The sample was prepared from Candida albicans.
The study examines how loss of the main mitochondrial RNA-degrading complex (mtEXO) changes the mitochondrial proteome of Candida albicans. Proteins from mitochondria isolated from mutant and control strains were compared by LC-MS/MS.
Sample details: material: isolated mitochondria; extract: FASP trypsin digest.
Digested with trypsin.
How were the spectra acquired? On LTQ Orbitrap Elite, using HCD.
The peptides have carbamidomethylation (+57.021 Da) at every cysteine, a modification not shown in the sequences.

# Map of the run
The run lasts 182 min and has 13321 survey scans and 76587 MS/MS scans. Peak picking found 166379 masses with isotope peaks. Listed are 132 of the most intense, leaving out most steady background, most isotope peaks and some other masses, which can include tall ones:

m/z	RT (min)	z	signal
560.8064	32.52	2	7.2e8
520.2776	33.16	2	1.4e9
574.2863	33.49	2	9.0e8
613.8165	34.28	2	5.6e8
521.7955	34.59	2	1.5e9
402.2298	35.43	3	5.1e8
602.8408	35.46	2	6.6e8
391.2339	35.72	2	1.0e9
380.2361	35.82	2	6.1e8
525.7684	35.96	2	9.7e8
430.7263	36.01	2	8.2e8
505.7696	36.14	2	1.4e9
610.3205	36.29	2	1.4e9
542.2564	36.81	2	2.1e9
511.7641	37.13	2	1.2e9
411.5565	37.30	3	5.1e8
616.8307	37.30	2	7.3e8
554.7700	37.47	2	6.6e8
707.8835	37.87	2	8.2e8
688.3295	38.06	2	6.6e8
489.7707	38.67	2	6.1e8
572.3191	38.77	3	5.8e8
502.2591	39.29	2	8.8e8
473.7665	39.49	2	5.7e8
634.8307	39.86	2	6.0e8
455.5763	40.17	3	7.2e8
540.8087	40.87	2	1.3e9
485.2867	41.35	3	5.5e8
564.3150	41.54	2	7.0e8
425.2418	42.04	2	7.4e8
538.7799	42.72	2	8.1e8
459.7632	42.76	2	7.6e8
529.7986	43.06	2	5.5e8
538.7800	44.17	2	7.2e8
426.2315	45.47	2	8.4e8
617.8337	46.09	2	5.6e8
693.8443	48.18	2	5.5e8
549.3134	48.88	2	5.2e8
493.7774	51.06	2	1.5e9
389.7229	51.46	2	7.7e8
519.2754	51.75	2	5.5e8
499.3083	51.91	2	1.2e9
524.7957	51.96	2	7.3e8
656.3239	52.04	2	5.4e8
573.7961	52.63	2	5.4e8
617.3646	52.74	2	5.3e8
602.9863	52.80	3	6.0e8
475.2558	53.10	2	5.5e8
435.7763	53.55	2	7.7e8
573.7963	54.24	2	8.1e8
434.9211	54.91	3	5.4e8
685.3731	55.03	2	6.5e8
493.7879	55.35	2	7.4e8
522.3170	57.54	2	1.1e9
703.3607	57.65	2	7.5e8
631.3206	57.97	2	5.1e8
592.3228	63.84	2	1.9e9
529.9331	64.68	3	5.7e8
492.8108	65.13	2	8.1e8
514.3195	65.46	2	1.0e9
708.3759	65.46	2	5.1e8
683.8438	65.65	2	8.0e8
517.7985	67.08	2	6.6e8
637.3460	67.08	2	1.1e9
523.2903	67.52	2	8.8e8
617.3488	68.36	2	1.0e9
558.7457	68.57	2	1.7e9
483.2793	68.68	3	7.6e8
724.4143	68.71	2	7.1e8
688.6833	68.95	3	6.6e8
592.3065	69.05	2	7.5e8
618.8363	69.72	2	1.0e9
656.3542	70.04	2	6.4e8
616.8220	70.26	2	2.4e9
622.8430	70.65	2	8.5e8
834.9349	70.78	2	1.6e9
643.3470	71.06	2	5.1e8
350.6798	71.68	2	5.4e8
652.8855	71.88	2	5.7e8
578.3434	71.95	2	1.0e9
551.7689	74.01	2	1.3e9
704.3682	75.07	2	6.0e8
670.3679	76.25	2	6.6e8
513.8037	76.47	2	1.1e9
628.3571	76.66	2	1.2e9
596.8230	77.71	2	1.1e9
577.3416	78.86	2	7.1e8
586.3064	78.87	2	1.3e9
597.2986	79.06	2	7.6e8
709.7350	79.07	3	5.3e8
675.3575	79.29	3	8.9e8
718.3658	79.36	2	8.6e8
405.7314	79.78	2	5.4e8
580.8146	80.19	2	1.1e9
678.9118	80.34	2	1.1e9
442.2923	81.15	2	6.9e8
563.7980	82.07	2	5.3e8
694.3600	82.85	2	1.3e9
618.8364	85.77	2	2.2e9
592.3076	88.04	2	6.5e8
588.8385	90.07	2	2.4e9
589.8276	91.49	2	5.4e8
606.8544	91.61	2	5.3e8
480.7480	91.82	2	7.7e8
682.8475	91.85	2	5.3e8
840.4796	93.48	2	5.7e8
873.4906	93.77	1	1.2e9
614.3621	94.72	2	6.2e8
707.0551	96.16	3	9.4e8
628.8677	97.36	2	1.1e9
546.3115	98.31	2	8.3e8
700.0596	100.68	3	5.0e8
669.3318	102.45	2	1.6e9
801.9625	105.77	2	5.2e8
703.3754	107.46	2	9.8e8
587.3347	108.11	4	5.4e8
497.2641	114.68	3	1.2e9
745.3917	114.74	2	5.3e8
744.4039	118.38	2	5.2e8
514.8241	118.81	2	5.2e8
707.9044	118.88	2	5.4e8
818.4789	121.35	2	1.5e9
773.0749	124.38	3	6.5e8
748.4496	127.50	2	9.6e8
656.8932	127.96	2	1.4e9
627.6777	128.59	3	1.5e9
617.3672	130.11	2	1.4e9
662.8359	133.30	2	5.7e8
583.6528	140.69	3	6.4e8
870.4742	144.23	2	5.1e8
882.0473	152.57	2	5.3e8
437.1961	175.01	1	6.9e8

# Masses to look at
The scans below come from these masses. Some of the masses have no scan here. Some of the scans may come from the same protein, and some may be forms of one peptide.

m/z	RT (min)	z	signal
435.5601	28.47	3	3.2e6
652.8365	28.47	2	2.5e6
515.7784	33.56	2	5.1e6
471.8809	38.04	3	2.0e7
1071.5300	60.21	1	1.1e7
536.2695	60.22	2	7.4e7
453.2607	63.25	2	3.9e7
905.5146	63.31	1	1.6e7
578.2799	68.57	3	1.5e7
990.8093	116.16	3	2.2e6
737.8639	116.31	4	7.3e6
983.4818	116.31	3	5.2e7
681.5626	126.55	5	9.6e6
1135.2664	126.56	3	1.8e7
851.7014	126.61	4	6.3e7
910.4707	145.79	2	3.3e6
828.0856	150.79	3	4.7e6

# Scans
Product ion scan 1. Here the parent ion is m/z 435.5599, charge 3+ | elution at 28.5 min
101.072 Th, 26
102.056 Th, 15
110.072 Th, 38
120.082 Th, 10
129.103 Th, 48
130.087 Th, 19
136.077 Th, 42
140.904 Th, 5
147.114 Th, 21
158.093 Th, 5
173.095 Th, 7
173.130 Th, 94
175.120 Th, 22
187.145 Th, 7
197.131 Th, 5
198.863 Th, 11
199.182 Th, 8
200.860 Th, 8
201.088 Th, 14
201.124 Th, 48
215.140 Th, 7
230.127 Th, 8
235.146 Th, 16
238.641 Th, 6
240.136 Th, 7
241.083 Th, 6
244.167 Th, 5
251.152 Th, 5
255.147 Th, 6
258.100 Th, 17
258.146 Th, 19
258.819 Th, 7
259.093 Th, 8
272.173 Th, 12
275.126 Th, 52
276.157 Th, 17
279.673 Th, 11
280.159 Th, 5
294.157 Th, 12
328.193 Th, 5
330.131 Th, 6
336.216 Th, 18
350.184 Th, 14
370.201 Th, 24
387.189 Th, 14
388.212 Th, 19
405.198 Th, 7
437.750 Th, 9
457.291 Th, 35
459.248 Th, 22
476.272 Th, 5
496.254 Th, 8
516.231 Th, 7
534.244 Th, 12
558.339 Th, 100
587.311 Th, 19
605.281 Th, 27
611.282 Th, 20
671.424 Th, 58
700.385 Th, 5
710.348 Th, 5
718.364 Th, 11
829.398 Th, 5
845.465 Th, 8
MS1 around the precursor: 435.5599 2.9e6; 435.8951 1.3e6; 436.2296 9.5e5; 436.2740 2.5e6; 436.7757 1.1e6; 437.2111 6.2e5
Candidates, best first:
1. HHIAQLAEEEK - confident, 99%
From: NAD(P)H quinone oxidoreductase PST3 (PST3, A0A1D8PT02)
Peak labels:
101.072 Th, 26 = imm(Q)
102.056 Th, 15 = imm(E)
110.072 Th, 38 = imm(H)
120.082 Th, 10 = unknown
129.103 Th, 48 = y1-H2O
130.087 Th, 19 = y1-NH3
136.077 Th, 42 = unknown
140.904 Th, 5 = unknown
147.114 Th, 21 = y1
158.093 Th, 5 = unknown
173.095 Th, 7 = unknown
173.130 Th, 94 = unknown
175.120 Th, 22 = unknown
187.145 Th, 7 = unknown
197.131 Th, 5 = unknown
198.863 Th, 11 = unknown
199.182 Th, 8 = unknown
200.860 Th, 8 = unknown
201.088 Th, 14 = unknown
201.124 Th, 48 = unknown
215.140 Th, 7 = unknown
230.127 Th, 8 = b4^2
235.146 Th, 16 = unknown
238.641 Th, 6 = unknown
240.136 Th, 7 = unknown
241.083 Th, 6 = unknown
244.167 Th, 5 = unknown
251.152 Th, 5 = unknown
255.147 Th, 6 = unknown
258.100 Th, 17 = unknown
258.146 Th, 19 = y2-H2O
258.819 Th, 7 = unknown
259.093 Th, 8 = unknown
272.173 Th, 12 = unknown
275.126 Th, 52 = b2
276.157 Th, 17 = y2
279.673 Th, 11 = unknown
280.159 Th, 5 = unknown
294.157 Th, 12 = b5^2
328.193 Th, 5 = unknown
330.131 Th, 6 = internal-AEE
336.216 Th, 18 = unknown
350.184 Th, 14 = unknown
370.201 Th, 24 = b3-H2O
387.189 Th, 14 = y3-H2O
388.212 Th, 19 = b3
405.198 Th, 7 = y3
437.750 Th, 9 = unknown
457.291 Th, 35 = unknown
459.248 Th, 22 = b4
476.272 Th, 5 = unknown
496.254 Th, 8 = unknown
516.231 Th, 7 = y4-H2O
534.244 Th, 12 = y4
558.339 Th, 100 = unknown
587.311 Th, 19 = b5
605.281 Th, 27 = y5
611.282 Th, 20 = unknown
671.424 Th, 58 = unknown
700.385 Th, 5 = unknown
710.348 Th, 5 = unknown
718.364 Th, 11 = y6
829.398 Th, 5 = y7-NH3
845.465 Th, 8 = unknown

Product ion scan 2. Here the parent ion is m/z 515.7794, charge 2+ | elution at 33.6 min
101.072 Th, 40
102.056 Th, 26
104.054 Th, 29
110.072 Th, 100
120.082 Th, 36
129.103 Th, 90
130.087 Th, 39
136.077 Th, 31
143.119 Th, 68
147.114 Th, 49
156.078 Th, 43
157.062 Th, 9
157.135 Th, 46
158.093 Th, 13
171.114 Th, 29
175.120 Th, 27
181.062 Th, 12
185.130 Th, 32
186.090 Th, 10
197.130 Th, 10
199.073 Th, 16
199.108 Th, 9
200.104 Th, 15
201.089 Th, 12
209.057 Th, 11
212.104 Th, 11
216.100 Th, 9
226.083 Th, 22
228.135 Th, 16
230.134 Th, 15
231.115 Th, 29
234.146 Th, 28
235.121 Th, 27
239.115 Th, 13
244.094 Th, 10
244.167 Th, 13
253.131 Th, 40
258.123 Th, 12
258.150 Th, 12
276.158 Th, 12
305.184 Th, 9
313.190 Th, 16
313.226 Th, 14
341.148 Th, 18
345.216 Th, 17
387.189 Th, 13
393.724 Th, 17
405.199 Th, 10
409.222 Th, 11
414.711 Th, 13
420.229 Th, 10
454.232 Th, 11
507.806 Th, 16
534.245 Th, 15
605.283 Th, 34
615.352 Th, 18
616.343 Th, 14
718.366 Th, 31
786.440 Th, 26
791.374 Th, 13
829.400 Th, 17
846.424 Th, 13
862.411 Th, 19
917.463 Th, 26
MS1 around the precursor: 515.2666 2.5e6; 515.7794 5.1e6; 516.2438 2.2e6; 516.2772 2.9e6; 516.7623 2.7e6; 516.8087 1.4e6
Compared with scan 1, the neutral mass is about 274.11 Da lighter. Shared peaks include that scan's y1, y2, y3, y4, y5 and y6. Moved by the same mass: that scan's b4 to 185.13 (b2 here), b5 to 313.19 (b3 here).
Candidates, best first:
1. IAQLAEEEK - confident, 99%
From: NAD(P)H quinone oxidoreductase PST3 (PST3, A0A1D8PT02)
Peak labels:
101.072 Th, 40 = imm(Q)
102.056 Th, 26 = imm(E)
104.054 Th, 29 = unknown
110.072 Th, 100 = unknown
120.082 Th, 36 = unknown
129.103 Th, 90 = y1-H2O
130.087 Th, 39 = y1-NH3
136.077 Th, 31 = unknown
143.119 Th, 68 = unknown
147.114 Th, 49 = y1
156.078 Th, 43 = unknown
157.062 Th, 9 = unknown
157.135 Th, 46 = a2
158.093 Th, 13 = unknown
171.114 Th, 29 = unknown
175.120 Th, 27 = unknown
181.062 Th, 12 = unknown
185.130 Th, 32 = b2
186.090 Th, 10 = unknown
197.130 Th, 10 = unknown
199.073 Th, 16 = unknown
199.108 Th, 9 = unknown
200.104 Th, 15 = unknown
201.089 Th, 12 = unknown
209.057 Th, 11 = unknown
212.104 Th, 11 = unknown
216.100 Th, 9 = unknown
226.083 Th, 22 = unknown
228.135 Th, 16 = unknown
230.134 Th, 15 = unknown
231.115 Th, 29 = unknown
234.146 Th, 28 = unknown
235.121 Th, 27 = unknown
239.115 Th, 13 = unknown
244.094 Th, 10 = unknown
244.167 Th, 13 = unknown
253.131 Th, 40 = unknown
258.123 Th, 12 = unknown
258.150 Th, 12 = y2-H2O
276.158 Th, 12 = y2
305.184 Th, 9 = unknown
313.190 Th, 16 = b3
313.226 Th, 14 = unknown
341.148 Th, 18 = unknown
345.216 Th, 17 = unknown
387.189 Th, 13 = y3-H2O
393.724 Th, 17 = unknown
405.199 Th, 10 = y3
409.222 Th, 11 = unknown
414.711 Th, 13 = y7-H2O^2
420.229 Th, 10 = unknown
454.232 Th, 11 = unknown
507.806 Th, 16 = unknown
534.245 Th, 15 = y4
605.283 Th, 34 = y5
615.352 Th, 18 = unknown
616.343 Th, 14 = unknown
718.366 Th, 31 = y6
786.440 Th, 26 = unknown
791.374 Th, 13 = unknown
829.400 Th, 17 = y7-NH3
846.424 Th, 13 = y7
862.411 Th, 19 = unknown
917.463 Th, 26 = y8

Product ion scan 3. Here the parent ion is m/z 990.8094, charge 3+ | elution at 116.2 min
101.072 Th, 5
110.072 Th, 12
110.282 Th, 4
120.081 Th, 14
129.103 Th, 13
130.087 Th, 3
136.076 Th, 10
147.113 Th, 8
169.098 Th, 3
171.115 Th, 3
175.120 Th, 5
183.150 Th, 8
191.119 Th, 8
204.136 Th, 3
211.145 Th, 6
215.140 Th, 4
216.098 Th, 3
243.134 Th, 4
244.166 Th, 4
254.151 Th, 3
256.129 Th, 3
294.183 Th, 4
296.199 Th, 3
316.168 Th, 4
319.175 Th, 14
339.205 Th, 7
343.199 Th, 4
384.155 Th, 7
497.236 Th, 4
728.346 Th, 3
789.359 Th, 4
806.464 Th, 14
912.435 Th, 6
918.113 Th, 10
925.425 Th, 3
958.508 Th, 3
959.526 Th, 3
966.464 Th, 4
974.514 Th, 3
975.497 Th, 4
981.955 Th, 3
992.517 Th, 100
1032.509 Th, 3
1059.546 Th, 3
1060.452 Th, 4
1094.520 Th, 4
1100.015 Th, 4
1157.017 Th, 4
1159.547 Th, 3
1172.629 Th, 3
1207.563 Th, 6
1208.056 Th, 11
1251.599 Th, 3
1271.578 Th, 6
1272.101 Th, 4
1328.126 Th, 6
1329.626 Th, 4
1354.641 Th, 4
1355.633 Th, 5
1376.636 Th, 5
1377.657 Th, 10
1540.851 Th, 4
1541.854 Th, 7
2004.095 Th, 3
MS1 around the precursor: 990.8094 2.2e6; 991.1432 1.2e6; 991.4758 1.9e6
Candidates, best first:
1. AFPLQTNLEEIHGGSPYGAGTFAGVDGSR plus a sodium ion in place of a proton (+21.982 Da), site not determined - tentative, 40%
From: NAD(P)H quinone oxidoreductase PST3 (PST3, A0A1D8PT02), if the peptide is right
Peak labels:
101.072 Th, 5 = imm(Q)
110.072 Th, 12 = imm(H)
110.282 Th, 4 = unknown
120.081 Th, 14 = imm(F)
129.103 Th, 13 = unknown
130.087 Th, 3 = unknown
136.076 Th, 10 = imm(Y)
147.113 Th, 8 = unknown
169.098 Th, 3 = unknown
171.115 Th, 3 = unknown
175.120 Th, 5 = y1
183.150 Th, 8 = unknown
191.119 Th, 8 = a2
204.136 Th, 3 = unknown
211.145 Th, 6 = unknown
215.140 Th, 4 = unknown
216.098 Th, 3 = unknown
243.134 Th, 4 = unknown
244.166 Th, 4 = unknown
254.151 Th, 3 = unknown
256.129 Th, 3 = unknown
294.183 Th, 4 = unknown
296.199 Th, 3 = unknown
316.168 Th, 4 = b3
319.175 Th, 14 = y3
339.205 Th, 7 = internal-PLQ
343.199 Th, 4 = internal-LQT
384.155 Th, 7 = unknown
497.236 Th, 4 = unknown
728.346 Th, 3 = b13-NH3^2
789.359 Th, 4 = unknown
806.464 Th, 14 = unknown
912.435 Th, 6 = unknown
918.113 Th, 10 = unknown
925.425 Th, 3 = unknown
958.508 Th, 3 = unknown
959.526 Th, 3 = unknown
966.464 Th, 4 = y10
974.514 Th, 3 = unknown
975.497 Th, 4 = unknown
981.955 Th, 3 = unknown
992.517 Th, 100 = unknown
1032.509 Th, 3 = unknown
1059.546 Th, 3 = unknown
1060.452 Th, 4 = unknown
1094.520 Th, 4 = y12
1100.015 Th, 4 = y22^2
1157.017 Th, 4 = y23^2
1159.547 Th, 3 = unknown
1172.629 Th, 3 = unknown
1207.563 Th, 6 = y24^2
1208.056 Th, 11 = y24^2 iso1
1251.599 Th, 3 = unknown
1271.578 Th, 6 = y25^2
1272.101 Th, 4 = unknown
1328.126 Th, 6 = y26^2
1329.626 Th, 4 = unknown
1354.641 Th, 4 = y14
1355.633 Th, 5 = y14 iso1
1376.636 Th, 5 = y27^2
1377.657 Th, 10 = unknown
1540.851 Th, 4 = unknown
1541.854 Th, 7 = unknown
2004.095 Th, 3 = unknown

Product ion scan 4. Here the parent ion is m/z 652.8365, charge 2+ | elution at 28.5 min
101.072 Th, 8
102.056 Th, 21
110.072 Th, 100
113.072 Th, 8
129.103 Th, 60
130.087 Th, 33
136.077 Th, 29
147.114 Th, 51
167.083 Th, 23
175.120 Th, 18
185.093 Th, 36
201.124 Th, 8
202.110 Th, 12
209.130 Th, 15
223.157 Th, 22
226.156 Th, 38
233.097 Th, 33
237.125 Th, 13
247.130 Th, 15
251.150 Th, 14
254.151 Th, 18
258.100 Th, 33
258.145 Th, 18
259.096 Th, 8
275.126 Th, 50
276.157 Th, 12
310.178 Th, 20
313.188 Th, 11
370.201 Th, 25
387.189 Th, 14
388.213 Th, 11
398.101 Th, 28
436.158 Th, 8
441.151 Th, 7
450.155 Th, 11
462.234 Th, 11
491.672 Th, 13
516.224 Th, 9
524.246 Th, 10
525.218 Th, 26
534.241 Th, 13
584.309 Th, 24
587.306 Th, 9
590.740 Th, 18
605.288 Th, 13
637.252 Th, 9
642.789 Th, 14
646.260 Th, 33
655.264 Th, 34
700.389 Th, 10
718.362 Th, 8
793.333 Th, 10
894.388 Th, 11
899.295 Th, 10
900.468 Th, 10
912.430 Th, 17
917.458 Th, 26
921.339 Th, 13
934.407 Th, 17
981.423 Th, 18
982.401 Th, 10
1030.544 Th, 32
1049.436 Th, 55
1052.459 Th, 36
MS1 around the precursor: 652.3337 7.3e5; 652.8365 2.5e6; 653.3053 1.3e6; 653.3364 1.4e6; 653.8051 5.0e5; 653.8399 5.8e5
The same neutral mass as scan 1, at another charge and at about the same time. Shared peaks include scan 1's b2, b3, b5, y1, y2, y4, y5 and y6.
Candidates, best first:
1. HHIAQLAEEEK - confident, 99%
From: NAD(P)H quinone oxidoreductase PST3 (PST3, A0A1D8PT02)
Peak labels:
101.072 Th, 8 = imm(Q)
102.056 Th, 21 = imm(E)
110.072 Th, 100 = imm(H)
113.072 Th, 8 = unknown
129.103 Th, 60 = y1-H2O
130.087 Th, 33 = y1-NH3
136.077 Th, 29 = unknown
147.114 Th, 51 = y1
167.083 Th, 23 = unknown
175.120 Th, 18 = unknown
185.093 Th, 36 = unknown
201.124 Th, 8 = unknown
202.110 Th, 12 = unknown
209.130 Th, 15 = unknown
223.157 Th, 22 = unknown
226.156 Th, 38 = unknown
233.097 Th, 33 = unknown
237.125 Th, 13 = unknown
247.130 Th, 15 = a2
251.150 Th, 14 = unknown
254.151 Th, 18 = unknown
258.100 Th, 33 = unknown
258.145 Th, 18 = y2-H2O
259.096 Th, 8 = unknown
275.126 Th, 50 = b2
276.157 Th, 12 = y2
310.178 Th, 20 = unknown
313.188 Th, 11 = internal-IAQ
370.201 Th, 25 = b3-H2O
387.189 Th, 14 = y3-H2O
388.213 Th, 11 = b3
398.101 Th, 28 = unknown
436.158 Th, 8 = unknown
441.151 Th, 7 = unknown
450.155 Th, 11 = unknown
462.234 Th, 11 = unknown
491.672 Th, 13 = unknown
516.224 Th, 9 = y4-H2O
524.246 Th, 10 = unknown
525.218 Th, 26 = unknown
534.241 Th, 13 = y4
584.309 Th, 24 = y10^2
587.306 Th, 9 = b5
590.740 Th, 18 = unknown
605.288 Th, 13 = y5
637.252 Th, 9 = unknown
642.789 Th, 14 = unknown
646.260 Th, 33 = unknown
655.264 Th, 34 = unknown
700.389 Th, 10 = b6
718.362 Th, 8 = y6
793.333 Th, 10 = unknown
894.388 Th, 11 = unknown
899.295 Th, 10 = unknown
900.468 Th, 10 = b8
912.430 Th, 17 = unknown
917.458 Th, 26 = y8
921.339 Th, 13 = unknown
934.407 Th, 17 = unknown
981.423 Th, 18 = unknown
982.401 Th, 10 = unknown
1030.544 Th, 32 = y9
1049.436 Th, 55 = unknown
1052.459 Th, 36 = unknown

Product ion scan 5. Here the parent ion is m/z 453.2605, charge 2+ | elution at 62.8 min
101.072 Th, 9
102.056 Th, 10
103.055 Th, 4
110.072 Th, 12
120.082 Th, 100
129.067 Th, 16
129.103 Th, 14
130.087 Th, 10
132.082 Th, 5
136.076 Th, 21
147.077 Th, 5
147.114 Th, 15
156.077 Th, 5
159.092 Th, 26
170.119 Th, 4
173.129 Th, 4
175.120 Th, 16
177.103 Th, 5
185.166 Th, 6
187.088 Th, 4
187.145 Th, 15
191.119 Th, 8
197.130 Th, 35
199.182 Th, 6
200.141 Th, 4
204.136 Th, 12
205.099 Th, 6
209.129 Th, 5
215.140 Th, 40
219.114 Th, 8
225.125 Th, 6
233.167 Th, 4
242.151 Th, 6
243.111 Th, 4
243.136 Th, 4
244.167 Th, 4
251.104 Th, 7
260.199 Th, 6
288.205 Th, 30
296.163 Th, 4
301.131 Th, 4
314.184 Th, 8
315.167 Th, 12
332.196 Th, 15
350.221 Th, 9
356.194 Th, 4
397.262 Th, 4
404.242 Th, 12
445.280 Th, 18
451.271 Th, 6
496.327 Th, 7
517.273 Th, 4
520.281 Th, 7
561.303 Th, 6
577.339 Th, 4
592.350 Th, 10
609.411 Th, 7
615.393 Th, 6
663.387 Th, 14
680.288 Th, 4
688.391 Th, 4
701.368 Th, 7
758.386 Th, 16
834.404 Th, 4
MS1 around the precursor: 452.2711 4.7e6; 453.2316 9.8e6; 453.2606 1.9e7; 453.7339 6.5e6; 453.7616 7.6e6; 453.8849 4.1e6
Candidates, best first:
1. EIAFIQGK - confident, 99%
From: NAD(P)H quinone oxidoreductase PST3 (PST3, A0A1D8PT02)
Peak labels:
101.072 Th, 9 = imm(Q)
102.056 Th, 10 = a1
103.055 Th, 4 = unknown
110.072 Th, 12 = unknown
120.082 Th, 100 = imm(F)
129.067 Th, 16 = unknown
129.103 Th, 14 = y1-H2O
130.087 Th, 10 = y1-NH3
132.082 Th, 5 = unknown
136.076 Th, 21 = unknown
147.077 Th, 5 = unknown
147.114 Th, 15 = y1
156.077 Th, 5 = unknown
159.092 Th, 26 = unknown
170.119 Th, 4 = unknown
173.129 Th, 4 = unknown
175.120 Th, 16 = unknown
177.103 Th, 5 = unknown
185.166 Th, 6 = unknown
187.088 Th, 4 = unknown
187.145 Th, 15 = unknown
191.119 Th, 8 = unknown
197.130 Th, 35 = unknown
199.182 Th, 6 = unknown
200.141 Th, 4 = unknown
204.136 Th, 12 = y2
205.099 Th, 6 = unknown
209.129 Th, 5 = unknown
215.140 Th, 40 = a2
219.114 Th, 8 = unknown
225.125 Th, 6 = b2-H2O
233.167 Th, 4 = unknown
242.151 Th, 6 = unknown
243.111 Th, 4 = unknown
243.136 Th, 4 = b2
244.167 Th, 4 = unknown
251.104 Th, 7 = unknown
260.199 Th, 6 = unknown
288.205 Th, 30 = unknown
296.163 Th, 4 = b3-H2O
301.131 Th, 4 = unknown
314.184 Th, 8 = y3-H2O
315.167 Th, 12 = y3-NH3
332.196 Th, 15 = y3
350.221 Th, 9 = unknown
356.194 Th, 4 = unknown
397.262 Th, 4 = unknown
404.242 Th, 12 = unknown
445.280 Th, 18 = y4
451.271 Th, 6 = unknown
496.327 Th, 7 = unknown
517.273 Th, 4 = unknown
520.281 Th, 7 = unknown
561.303 Th, 6 = unknown
577.339 Th, 4 = unknown
592.350 Th, 10 = y5
609.411 Th, 7 = unknown
615.393 Th, 6 = unknown
663.387 Th, 14 = y6
680.288 Th, 4 = unknown
688.391 Th, 4 = unknown
701.368 Th, 7 = unknown
758.386 Th, 16 = unknown
834.404 Th, 4 = unknown

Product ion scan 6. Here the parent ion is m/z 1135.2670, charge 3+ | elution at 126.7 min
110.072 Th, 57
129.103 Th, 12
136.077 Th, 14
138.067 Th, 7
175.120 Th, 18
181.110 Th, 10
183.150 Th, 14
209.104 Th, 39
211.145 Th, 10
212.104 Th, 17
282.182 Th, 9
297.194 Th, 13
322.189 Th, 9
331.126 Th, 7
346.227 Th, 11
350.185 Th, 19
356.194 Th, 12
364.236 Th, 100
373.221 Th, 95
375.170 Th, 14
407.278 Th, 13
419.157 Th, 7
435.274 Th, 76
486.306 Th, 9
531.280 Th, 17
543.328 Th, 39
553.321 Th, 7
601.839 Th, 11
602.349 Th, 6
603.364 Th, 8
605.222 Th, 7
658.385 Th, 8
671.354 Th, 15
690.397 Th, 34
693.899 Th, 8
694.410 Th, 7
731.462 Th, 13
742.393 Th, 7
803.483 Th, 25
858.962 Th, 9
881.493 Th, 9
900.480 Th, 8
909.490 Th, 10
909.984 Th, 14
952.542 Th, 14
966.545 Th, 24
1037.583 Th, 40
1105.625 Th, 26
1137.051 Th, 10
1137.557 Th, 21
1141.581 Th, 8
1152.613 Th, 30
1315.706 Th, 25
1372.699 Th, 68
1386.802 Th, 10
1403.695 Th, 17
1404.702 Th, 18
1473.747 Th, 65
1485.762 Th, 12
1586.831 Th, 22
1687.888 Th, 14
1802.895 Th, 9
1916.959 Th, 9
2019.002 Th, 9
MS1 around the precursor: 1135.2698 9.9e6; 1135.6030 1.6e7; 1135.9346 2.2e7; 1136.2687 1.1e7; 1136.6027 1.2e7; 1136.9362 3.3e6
Candidates, best first:
1. LLHAPAKPNYPIATNDTLTGYDAYLFGIPTR - confident, 99%
From: NAD(P)H quinone oxidoreductase PST3 (PST3, A0A1D8PT02)
Peak labels:
110.072 Th, 57 = imm(H)
129.103 Th, 12 = unknown
136.077 Th, 14 = imm(Y)
138.067 Th, 7 = unknown
175.120 Th, 18 = y1
181.110 Th, 10 = internal-HA-CO
183.150 Th, 14 = internal-PI-CO
209.104 Th, 39 = internal-HA
211.145 Th, 10 = internal-PI
212.104 Th, 17 = internal-PN
282.182 Th, 9 = internal-PIA
297.194 Th, 13 = internal-PAK
322.189 Th, 9 = internal-LHA
331.126 Th, 7 = internal-TND
346.227 Th, 11 = b3-H2O
350.185 Th, 19 = unknown
356.194 Th, 12 = y3-NH3
364.236 Th, 100 = b3
373.221 Th, 95 = y3
375.170 Th, 14 = internal-PNY
407.278 Th, 13 = a4
419.157 Th, 7 = unknown
435.274 Th, 76 = b4
486.306 Th, 9 = y4
531.280 Th, 17 = unknown
543.328 Th, 39 = y5
553.321 Th, 7 = unknown
601.839 Th, 11 = b11^2
602.349 Th, 6 = unknown
603.364 Th, 8 = b6
605.222 Th, 7 = unknown
658.385 Th, 8 = b12^2
671.354 Th, 15 = internal-PAKPNY
690.397 Th, 34 = y6
693.899 Th, 8 = b13^2
694.410 Th, 7 = unknown
731.462 Th, 13 = b7
742.393 Th, 7 = unknown
803.483 Th, 25 = y7
858.962 Th, 9 = b16^2
881.493 Th, 9 = unknown
900.480 Th, 8 = b17-H2O^2
909.490 Th, 10 = b17^2
909.984 Th, 14 = b17^2 iso1
952.542 Th, 14 = unknown
966.545 Th, 24 = y8
1037.583 Th, 40 = y9
1105.625 Th, 26 = b10
1137.051 Th, 10 = unknown
1137.557 Th, 21 = unknown
1141.581 Th, 8 = y21-NH3^2
1152.613 Th, 30 = y10
1315.706 Th, 25 = unknown
1372.699 Th, 68 = y12
1386.802 Th, 10 = b13
1403.695 Th, 17 = unknown
1404.702 Th, 18 = unknown
1473.747 Th, 65 = y13
1485.762 Th, 12 = unknown
1586.831 Th, 22 = y14
1687.888 Th, 14 = y15
1802.895 Th, 9 = y16
1916.959 Th, 9 = y17
2019.002 Th, 9 = unknown

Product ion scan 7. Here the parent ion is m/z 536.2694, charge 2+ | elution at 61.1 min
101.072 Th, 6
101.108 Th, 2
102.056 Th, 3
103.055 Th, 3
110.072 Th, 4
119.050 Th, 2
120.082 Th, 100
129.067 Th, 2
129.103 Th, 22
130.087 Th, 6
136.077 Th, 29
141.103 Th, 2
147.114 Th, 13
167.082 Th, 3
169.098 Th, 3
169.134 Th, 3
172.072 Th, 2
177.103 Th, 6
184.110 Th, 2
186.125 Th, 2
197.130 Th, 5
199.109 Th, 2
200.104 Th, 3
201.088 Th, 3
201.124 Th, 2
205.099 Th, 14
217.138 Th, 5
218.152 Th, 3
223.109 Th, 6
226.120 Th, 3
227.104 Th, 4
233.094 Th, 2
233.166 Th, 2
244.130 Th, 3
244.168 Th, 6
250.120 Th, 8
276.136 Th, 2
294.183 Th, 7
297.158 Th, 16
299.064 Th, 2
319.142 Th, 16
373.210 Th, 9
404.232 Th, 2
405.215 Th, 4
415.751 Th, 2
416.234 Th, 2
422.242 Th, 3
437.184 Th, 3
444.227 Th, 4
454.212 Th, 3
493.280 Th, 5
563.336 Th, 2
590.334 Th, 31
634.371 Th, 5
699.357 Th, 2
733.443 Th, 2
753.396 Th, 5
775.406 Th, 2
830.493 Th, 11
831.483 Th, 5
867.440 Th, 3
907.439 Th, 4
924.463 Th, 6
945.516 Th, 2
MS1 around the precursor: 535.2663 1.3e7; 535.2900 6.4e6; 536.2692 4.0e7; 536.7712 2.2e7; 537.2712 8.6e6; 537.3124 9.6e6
Candidates, best first:
1. FGNYPAQFK - confident, 99%
From: NAD(P)H quinone oxidoreductase PST3 (PST3, A0A1D8PT02)
Peak labels:
101.072 Th, 6 = imm(Q)
101.108 Th, 2 = imm(K)
102.056 Th, 3 = unknown
103.055 Th, 3 = unknown
110.072 Th, 4 = unknown
119.050 Th, 2 = unknown
120.082 Th, 100 = imm(F)
129.067 Th, 2 = unknown
129.103 Th, 22 = y1-H2O
130.087 Th, 6 = y1-NH3
136.077 Th, 29 = imm(Y)
141.103 Th, 2 = internal-PA-CO
147.114 Th, 13 = y1
167.082 Th, 3 = unknown
169.098 Th, 3 = internal-PA
169.134 Th, 3 = unknown
172.072 Th, 2 = internal-GN
177.103 Th, 6 = a2
184.110 Th, 2 = unknown
186.125 Th, 2 = unknown
197.130 Th, 5 = unknown
199.109 Th, 2 = unknown
200.104 Th, 3 = internal-AQ
201.088 Th, 3 = unknown
201.124 Th, 2 = unknown
205.099 Th, 14 = b2
217.138 Th, 5 = unknown
218.152 Th, 3 = unknown
223.109 Th, 6 = unknown
226.120 Th, 3 = unknown
227.104 Th, 4 = unknown
233.094 Th, 2 = unknown
233.166 Th, 2 = unknown
244.130 Th, 3 = unknown
244.168 Th, 6 = unknown
250.120 Th, 8 = unknown
276.136 Th, 2 = internal-QF
294.183 Th, 7 = y2
297.158 Th, 16 = internal-PAQ
299.064 Th, 2 = unknown
319.142 Th, 16 = b3
373.210 Th, 9 = unknown
404.232 Th, 2 = y3-H2O
405.215 Th, 4 = y3-NH3
415.751 Th, 2 = unknown
416.234 Th, 2 = unknown
422.242 Th, 3 = y3
437.184 Th, 3 = unknown
444.227 Th, 4 = internal-PAQF
454.212 Th, 3 = unknown
493.280 Th, 5 = y4
563.336 Th, 2 = unknown
590.334 Th, 31 = y5
634.371 Th, 5 = unknown
699.357 Th, 2 = unknown
733.443 Th, 2 = unknown
753.396 Th, 5 = y6
775.406 Th, 2 = unknown
830.493 Th, 11 = unknown
831.483 Th, 5 = unknown
867.440 Th, 3 = y7
907.439 Th, 4 = y8-NH3
924.463 Th, 6 = y8
945.516 Th, 2 = unknown

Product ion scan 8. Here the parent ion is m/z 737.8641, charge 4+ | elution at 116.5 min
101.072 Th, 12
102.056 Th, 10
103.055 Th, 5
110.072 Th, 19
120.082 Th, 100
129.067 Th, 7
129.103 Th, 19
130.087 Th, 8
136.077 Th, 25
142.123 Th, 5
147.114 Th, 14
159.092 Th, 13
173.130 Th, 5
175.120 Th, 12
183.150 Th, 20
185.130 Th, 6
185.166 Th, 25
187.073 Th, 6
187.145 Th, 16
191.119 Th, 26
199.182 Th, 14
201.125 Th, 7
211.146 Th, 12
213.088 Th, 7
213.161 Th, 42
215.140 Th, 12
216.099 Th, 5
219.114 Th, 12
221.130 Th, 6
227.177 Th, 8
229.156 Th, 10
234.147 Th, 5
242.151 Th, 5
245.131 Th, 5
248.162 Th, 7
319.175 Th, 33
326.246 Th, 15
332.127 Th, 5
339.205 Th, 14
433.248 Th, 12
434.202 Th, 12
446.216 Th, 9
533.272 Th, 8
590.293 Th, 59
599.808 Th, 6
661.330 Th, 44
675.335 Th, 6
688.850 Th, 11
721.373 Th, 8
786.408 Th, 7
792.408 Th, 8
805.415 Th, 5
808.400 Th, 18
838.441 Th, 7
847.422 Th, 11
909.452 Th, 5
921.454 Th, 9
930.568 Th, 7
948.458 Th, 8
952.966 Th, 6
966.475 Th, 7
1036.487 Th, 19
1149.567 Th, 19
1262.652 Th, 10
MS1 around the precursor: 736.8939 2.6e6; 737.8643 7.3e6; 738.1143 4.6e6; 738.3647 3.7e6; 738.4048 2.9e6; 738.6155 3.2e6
Candidates, best first:
1. AFPLQTNLEEIHGGSPYGAGTFAGVDGSR - fairly confident, 90%
From: NAD(P)H quinone oxidoreductase PST3 (PST3, A0A1D8PT02)
Peak labels:
101.072 Th, 12 = imm(Q)
102.056 Th, 10 = imm(E)
103.055 Th, 5 = unknown
110.072 Th, 19 = imm(H)
120.082 Th, 100 = imm(F)
129.067 Th, 7 = internal-GA
129.103 Th, 19 = unknown
130.087 Th, 8 = unknown
136.077 Th, 25 = imm(Y)
142.123 Th, 5 = unknown
147.114 Th, 14 = unknown
159.092 Th, 13 = unknown
173.130 Th, 5 = unknown
175.120 Th, 12 = y1
183.150 Th, 20 = internal-PL-CO
185.130 Th, 6 = unknown
185.166 Th, 25 = unknown
187.073 Th, 6 = unknown
187.145 Th, 16 = unknown
191.119 Th, 26 = a2
199.182 Th, 14 = unknown
201.125 Th, 7 = unknown
211.146 Th, 12 = internal-PL
213.088 Th, 7 = unknown
213.161 Th, 42 = unknown
215.140 Th, 12 = unknown
216.099 Th, 5 = internal-TN
219.114 Th, 12 = b2
221.130 Th, 6 = unknown
227.177 Th, 8 = unknown
229.156 Th, 10 = unknown
234.147 Th, 5 = unknown
242.151 Th, 5 = internal-LQ
245.131 Th, 5 = internal-FP
248.162 Th, 7 = unknown
319.175 Th, 33 = y3
326.246 Th, 15 = unknown
332.127 Th, 5 = unknown
339.205 Th, 14 = internal-PLQ
433.248 Th, 12 = unknown
434.202 Th, 12 = y4
446.216 Th, 9 = unknown
533.272 Th, 8 = y5
590.293 Th, 59 = y6
599.808 Th, 6 = unknown
661.330 Th, 44 = y7
675.335 Th, 6 = unknown
688.850 Th, 11 = b12-NH3^2
721.373 Th, 8 = unknown
786.408 Th, 7 = unknown
792.408 Th, 8 = unknown
805.415 Th, 5 = unknown
808.400 Th, 18 = y8
838.441 Th, 7 = unknown
847.422 Th, 11 = unknown
909.452 Th, 5 = y9
921.454 Th, 9 = unknown
930.568 Th, 7 = unknown
948.458 Th, 8 = y10-H2O
952.966 Th, 6 = unknown
966.475 Th, 7 = y10
1036.487 Th, 19 = unknown
1149.567 Th, 19 = unknown
1262.652 Th, 10 = unknown

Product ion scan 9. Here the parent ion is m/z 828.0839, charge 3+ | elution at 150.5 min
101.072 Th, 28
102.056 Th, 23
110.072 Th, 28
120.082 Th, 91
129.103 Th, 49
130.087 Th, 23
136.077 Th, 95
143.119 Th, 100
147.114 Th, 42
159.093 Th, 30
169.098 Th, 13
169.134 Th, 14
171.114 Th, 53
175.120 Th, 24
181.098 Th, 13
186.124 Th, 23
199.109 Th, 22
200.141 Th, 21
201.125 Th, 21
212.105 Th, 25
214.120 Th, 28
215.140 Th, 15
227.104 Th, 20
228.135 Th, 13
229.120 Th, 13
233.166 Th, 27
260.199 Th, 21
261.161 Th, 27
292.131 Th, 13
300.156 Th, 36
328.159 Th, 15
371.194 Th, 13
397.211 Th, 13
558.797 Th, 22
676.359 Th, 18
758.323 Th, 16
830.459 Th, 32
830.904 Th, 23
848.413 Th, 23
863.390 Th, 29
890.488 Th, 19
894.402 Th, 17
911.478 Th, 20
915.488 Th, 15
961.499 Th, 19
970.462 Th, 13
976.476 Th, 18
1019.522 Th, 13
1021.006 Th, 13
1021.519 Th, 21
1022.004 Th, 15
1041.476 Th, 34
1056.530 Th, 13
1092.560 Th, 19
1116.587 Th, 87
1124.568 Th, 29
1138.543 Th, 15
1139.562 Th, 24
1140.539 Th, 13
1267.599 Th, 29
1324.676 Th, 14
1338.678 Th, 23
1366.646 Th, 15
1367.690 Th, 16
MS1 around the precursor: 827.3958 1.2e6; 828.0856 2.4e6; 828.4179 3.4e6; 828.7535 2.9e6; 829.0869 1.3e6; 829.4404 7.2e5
Candidates, best first:
1. GIEAAGGVADIYQVPETLSDDVLK with a sodium ion in place of a proton (+21.982 Da); the site is not settled - fairly confident, 90%
From: NAD(P)H quinone oxidoreductase PST3 (PST3, A0A1D8PT02)
Peak labels:
101.072 Th, 28 = imm(Q)
102.056 Th, 23 = imm(E)
110.072 Th, 28 = unknown
120.082 Th, 91 = unknown
129.103 Th, 49 = y1-H2O
130.087 Th, 23 = y1-NH3
136.077 Th, 95 = imm(Y)
143.119 Th, 100 = a2
147.114 Th, 42 = y1
159.093 Th, 30 = unknown
169.098 Th, 13 = unknown
169.134 Th, 14 = unknown
171.114 Th, 53 = b2
175.120 Th, 24 = unknown
181.098 Th, 13 = unknown
186.124 Th, 23 = unknown
199.109 Th, 22 = unknown
200.141 Th, 21 = unknown
201.125 Th, 21 = unknown
212.105 Th, 25 = unknown
214.120 Th, 28 = internal-GGV
215.140 Th, 15 = unknown
227.104 Th, 20 = unknown
228.135 Th, 13 = internal-GVA
229.120 Th, 13 = unknown
233.166 Th, 27 = unknown
260.199 Th, 21 = y2
261.161 Th, 27 = unknown
292.131 Th, 13 = unknown
300.156 Th, 36 = b3
328.159 Th, 15 = unknown
371.194 Th, 13 = b4
397.211 Th, 13 = unknown
558.797 Th, 22 = y10^2
676.359 Th, 18 = y6
758.323 Th, 16 = unknown
830.459 Th, 32 = unknown
830.904 Th, 23 = unknown
848.413 Th, 23 = unknown
863.390 Th, 29 = b10
890.488 Th, 19 = y8
894.402 Th, 17 = unknown
911.478 Th, 20 = unknown
915.488 Th, 15 = unknown
961.499 Th, 19 = unknown
970.462 Th, 13 = unknown
976.476 Th, 18 = b11
1019.522 Th, 13 = y9
1021.006 Th, 13 = y19^2
1021.519 Th, 21 = unknown
1022.004 Th, 15 = unknown
1041.476 Th, 34 = unknown
1056.530 Th, 13 = y20^2
1092.560 Th, 19 = unknown
1116.587 Th, 87 = y10
1124.568 Th, 29 = unknown
1138.543 Th, 15 = unknown
1139.562 Th, 24 = unknown
1140.539 Th, 13 = unknown
1267.599 Th, 29 = b13
1324.676 Th, 14 = unknown
1338.678 Th, 23 = a14
1366.646 Th, 15 = b14
1367.690 Th, 16 = unknown

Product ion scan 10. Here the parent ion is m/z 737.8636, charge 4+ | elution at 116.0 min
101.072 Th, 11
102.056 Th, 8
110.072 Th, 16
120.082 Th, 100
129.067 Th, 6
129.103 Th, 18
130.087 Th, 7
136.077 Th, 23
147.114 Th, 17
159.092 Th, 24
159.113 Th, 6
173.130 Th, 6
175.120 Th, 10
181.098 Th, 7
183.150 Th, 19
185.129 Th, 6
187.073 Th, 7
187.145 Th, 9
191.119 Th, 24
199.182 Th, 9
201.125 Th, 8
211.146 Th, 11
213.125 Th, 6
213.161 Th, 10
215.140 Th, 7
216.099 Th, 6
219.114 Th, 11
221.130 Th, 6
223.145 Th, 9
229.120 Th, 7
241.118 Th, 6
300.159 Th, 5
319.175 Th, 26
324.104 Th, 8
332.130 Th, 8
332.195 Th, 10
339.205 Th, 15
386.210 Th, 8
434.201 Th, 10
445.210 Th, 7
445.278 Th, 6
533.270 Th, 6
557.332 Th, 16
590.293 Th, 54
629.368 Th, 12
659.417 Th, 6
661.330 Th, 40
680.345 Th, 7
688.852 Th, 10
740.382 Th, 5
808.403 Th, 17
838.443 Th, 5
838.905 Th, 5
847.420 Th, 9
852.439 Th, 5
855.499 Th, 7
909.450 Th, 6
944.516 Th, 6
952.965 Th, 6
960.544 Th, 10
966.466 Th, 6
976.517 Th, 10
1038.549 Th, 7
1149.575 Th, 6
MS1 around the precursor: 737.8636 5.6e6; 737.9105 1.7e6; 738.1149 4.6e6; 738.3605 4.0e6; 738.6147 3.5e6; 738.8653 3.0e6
The same precursor as scan 8. Recurring here: scan 8's y3, y4, y5, y6, y7, y8, y9 and y10.
Candidates, best first:
1. AFPLQTNLEEIHGGSPYGAGTFAGVDGSR - fairly confident, 90%
From: NAD(P)H quinone oxidoreductase PST3 (PST3, A0A1D8PT02)
Peak labels:
101.072 Th, 11 = imm(Q)
102.056 Th, 8 = imm(E)
110.072 Th, 16 = imm(H)
120.082 Th, 100 = imm(F)
129.067 Th, 6 = internal-GA
129.103 Th, 18 = unknown
130.087 Th, 7 = unknown
136.077 Th, 23 = imm(Y)
147.114 Th, 17 = unknown
159.092 Th, 24 = unknown
159.113 Th, 6 = unknown
173.130 Th, 6 = unknown
175.120 Th, 10 = y1
181.098 Th, 7 = unknown
183.150 Th, 19 = internal-PL-CO
185.129 Th, 6 = unknown
187.073 Th, 7 = unknown
187.145 Th, 9 = unknown
191.119 Th, 24 = a2
199.182 Th, 9 = unknown
201.125 Th, 8 = unknown
211.146 Th, 11 = internal-PL
213.125 Th, 6 = unknown
213.161 Th, 10 = unknown
215.140 Th, 7 = unknown
216.099 Th, 6 = internal-TN
219.114 Th, 11 = b2
221.130 Th, 6 = unknown
223.145 Th, 9 = unknown
229.120 Th, 7 = unknown
241.118 Th, 6 = unknown
300.159 Th, 5 = unknown
319.175 Th, 26 = y3
324.104 Th, 8 = unknown
332.130 Th, 8 = unknown
332.195 Th, 10 = unknown
339.205 Th, 15 = internal-PLQ
386.210 Th, 8 = unknown
434.201 Th, 10 = y4
445.210 Th, 7 = unknown
445.278 Th, 6 = unknown
533.270 Th, 6 = y5
557.332 Th, 16 = unknown
590.293 Th, 54 = y6
629.368 Th, 12 = unknown
659.417 Th, 6 = unknown
661.330 Th, 40 = y7
680.345 Th, 7 = unknown
688.852 Th, 10 = b12-NH3^2
740.382 Th, 5 = unknown
808.403 Th, 17 = y8
838.443 Th, 5 = unknown
838.905 Th, 5 = unknown
847.420 Th, 9 = unknown
852.439 Th, 5 = unknown
855.499 Th, 7 = unknown
909.450 Th, 6 = y9
944.516 Th, 6 = unknown
952.965 Th, 6 = unknown
960.544 Th, 10 = unknown
966.466 Th, 6 = y10
976.517 Th, 10 = unknown
1038.549 Th, 7 = unknown
1149.575 Th, 6 = unknown

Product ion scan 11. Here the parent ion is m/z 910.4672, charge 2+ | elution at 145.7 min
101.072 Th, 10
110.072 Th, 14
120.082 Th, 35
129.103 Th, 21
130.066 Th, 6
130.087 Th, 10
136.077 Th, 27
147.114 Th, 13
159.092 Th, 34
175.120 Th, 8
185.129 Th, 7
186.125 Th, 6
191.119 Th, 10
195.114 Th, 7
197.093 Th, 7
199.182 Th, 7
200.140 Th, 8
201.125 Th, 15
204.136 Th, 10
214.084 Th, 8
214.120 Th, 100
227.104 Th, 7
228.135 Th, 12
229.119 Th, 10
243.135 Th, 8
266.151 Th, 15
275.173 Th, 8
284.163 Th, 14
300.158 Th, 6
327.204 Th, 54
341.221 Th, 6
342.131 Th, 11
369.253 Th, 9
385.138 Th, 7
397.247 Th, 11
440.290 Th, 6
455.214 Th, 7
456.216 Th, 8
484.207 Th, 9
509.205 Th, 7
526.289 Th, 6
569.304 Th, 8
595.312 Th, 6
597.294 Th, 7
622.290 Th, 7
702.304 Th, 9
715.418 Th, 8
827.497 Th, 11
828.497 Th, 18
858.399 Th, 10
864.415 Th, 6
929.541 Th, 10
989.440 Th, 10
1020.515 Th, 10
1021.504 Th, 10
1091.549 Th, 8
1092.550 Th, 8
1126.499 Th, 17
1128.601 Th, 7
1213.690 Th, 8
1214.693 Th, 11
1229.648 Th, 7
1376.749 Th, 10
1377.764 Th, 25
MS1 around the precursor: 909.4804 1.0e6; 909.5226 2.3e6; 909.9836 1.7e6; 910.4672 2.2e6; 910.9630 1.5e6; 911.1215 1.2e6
Candidates, best first:
1. AFWDATGGLWAQGALAGK - fairly confident, 85%
From: NAD(P)H quinone oxidoreductase PST3 (PST3, A0A1D8PT02)
Peak labels:
101.072 Th, 10 = imm(Q)
110.072 Th, 14 = unknown
120.082 Th, 35 = imm(F)
129.103 Th, 21 = y1-H2O
130.066 Th, 6 = unknown
130.087 Th, 10 = y1-NH3
136.077 Th, 27 = unknown
147.114 Th, 13 = y1
159.092 Th, 34 = imm(W)
175.120 Th, 8 = unknown
185.129 Th, 7 = unknown
186.125 Th, 6 = y2-H2O
191.119 Th, 10 = a2
195.114 Th, 7 = unknown
197.093 Th, 7 = unknown
199.182 Th, 7 = unknown
200.140 Th, 8 = unknown
201.125 Th, 15 = unknown
204.136 Th, 10 = y2
214.084 Th, 8 = unknown
214.120 Th, 100 = unknown
227.104 Th, 7 = unknown
228.135 Th, 12 = unknown
229.119 Th, 10 = unknown
243.135 Th, 8 = unknown
266.151 Th, 15 = unknown
275.173 Th, 8 = y3
284.163 Th, 14 = unknown
300.158 Th, 6 = unknown
327.204 Th, 54 = unknown
341.221 Th, 6 = unknown
342.131 Th, 11 = unknown
369.253 Th, 9 = unknown
385.138 Th, 7 = unknown
397.247 Th, 11 = unknown
440.290 Th, 6 = unknown
455.214 Th, 7 = unknown
456.216 Th, 8 = unknown
484.207 Th, 9 = unknown
509.205 Th, 7 = unknown
526.289 Th, 6 = unknown
569.304 Th, 8 = unknown
595.312 Th, 6 = unknown
597.294 Th, 7 = unknown
622.290 Th, 7 = unknown
702.304 Th, 9 = unknown
715.418 Th, 8 = y8
827.497 Th, 11 = unknown
828.497 Th, 18 = unknown
858.399 Th, 10 = unknown
864.415 Th, 6 = unknown
929.541 Th, 10 = unknown
989.440 Th, 10 = unknown
1020.515 Th, 10 = unknown
1021.504 Th, 10 = unknown
1091.549 Th, 8 = unknown
1092.550 Th, 8 = unknown
1126.499 Th, 17 = unknown
1128.601 Th, 7 = y12
1213.690 Th, 8 = unknown
1214.693 Th, 11 = unknown
1229.648 Th, 7 = y13
1376.749 Th, 10 = unknown
1377.764 Th, 25 = unknown

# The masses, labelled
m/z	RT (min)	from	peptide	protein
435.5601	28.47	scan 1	HHIAQLAEEEK	PST3
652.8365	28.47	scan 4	HHIAQLAEEEK	PST3
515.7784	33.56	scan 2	IAQLAEEEK	PST3
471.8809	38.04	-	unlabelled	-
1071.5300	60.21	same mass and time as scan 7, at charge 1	FGNYPAQFK	PST3
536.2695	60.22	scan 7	FGNYPAQFK	PST3
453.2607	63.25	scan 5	EIAFIQGK	PST3
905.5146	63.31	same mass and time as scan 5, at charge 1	EIAFIQGK	PST3
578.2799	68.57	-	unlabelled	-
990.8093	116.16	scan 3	AFPLQTNLEEIHGGSPYGAGTFAGVDGSR with a sodium ion in place of a proton (+21.982 Da) (unlocalised) (only a guess)	PST3, if the peptide is right
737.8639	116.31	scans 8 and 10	AFPLQTNLEEIHGGSPYGAGTFAGVDGSR	PST3
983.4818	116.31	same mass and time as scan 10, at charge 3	AFPLQTNLEEIHGGSPYGAGTFAGVDGSR	PST3
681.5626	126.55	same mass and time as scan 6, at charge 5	LLHAPAKPNYPIATNDTLTGYDAYLFGIPTR	PST3
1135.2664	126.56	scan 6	LLHAPAKPNYPIATNDTLTGYDAYLFGIPTR	PST3
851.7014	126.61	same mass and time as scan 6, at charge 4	LLHAPAKPNYPIATNDTLTGYDAYLFGIPTR	PST3
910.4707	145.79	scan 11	AFWDATGGLWAQGALAGK	PST3
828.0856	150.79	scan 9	GIEAAGGVADIYQVPETLSDDVLK and a sodium ion in place of a proton (+21.982 Da), position not fixed by the fragments	PST3

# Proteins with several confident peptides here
- Scans 1, 2, 4, 5, 6, 7, 8, 9, 10 and 11: 8 peptides of NAD(P)H quinone oxidoreductase PST3 (PST3, A0A1D8PT02). These scans cover residues 14-24, 26-107, 148-176 and 184-191 of its 199 residues. Scan 3 may belong here too.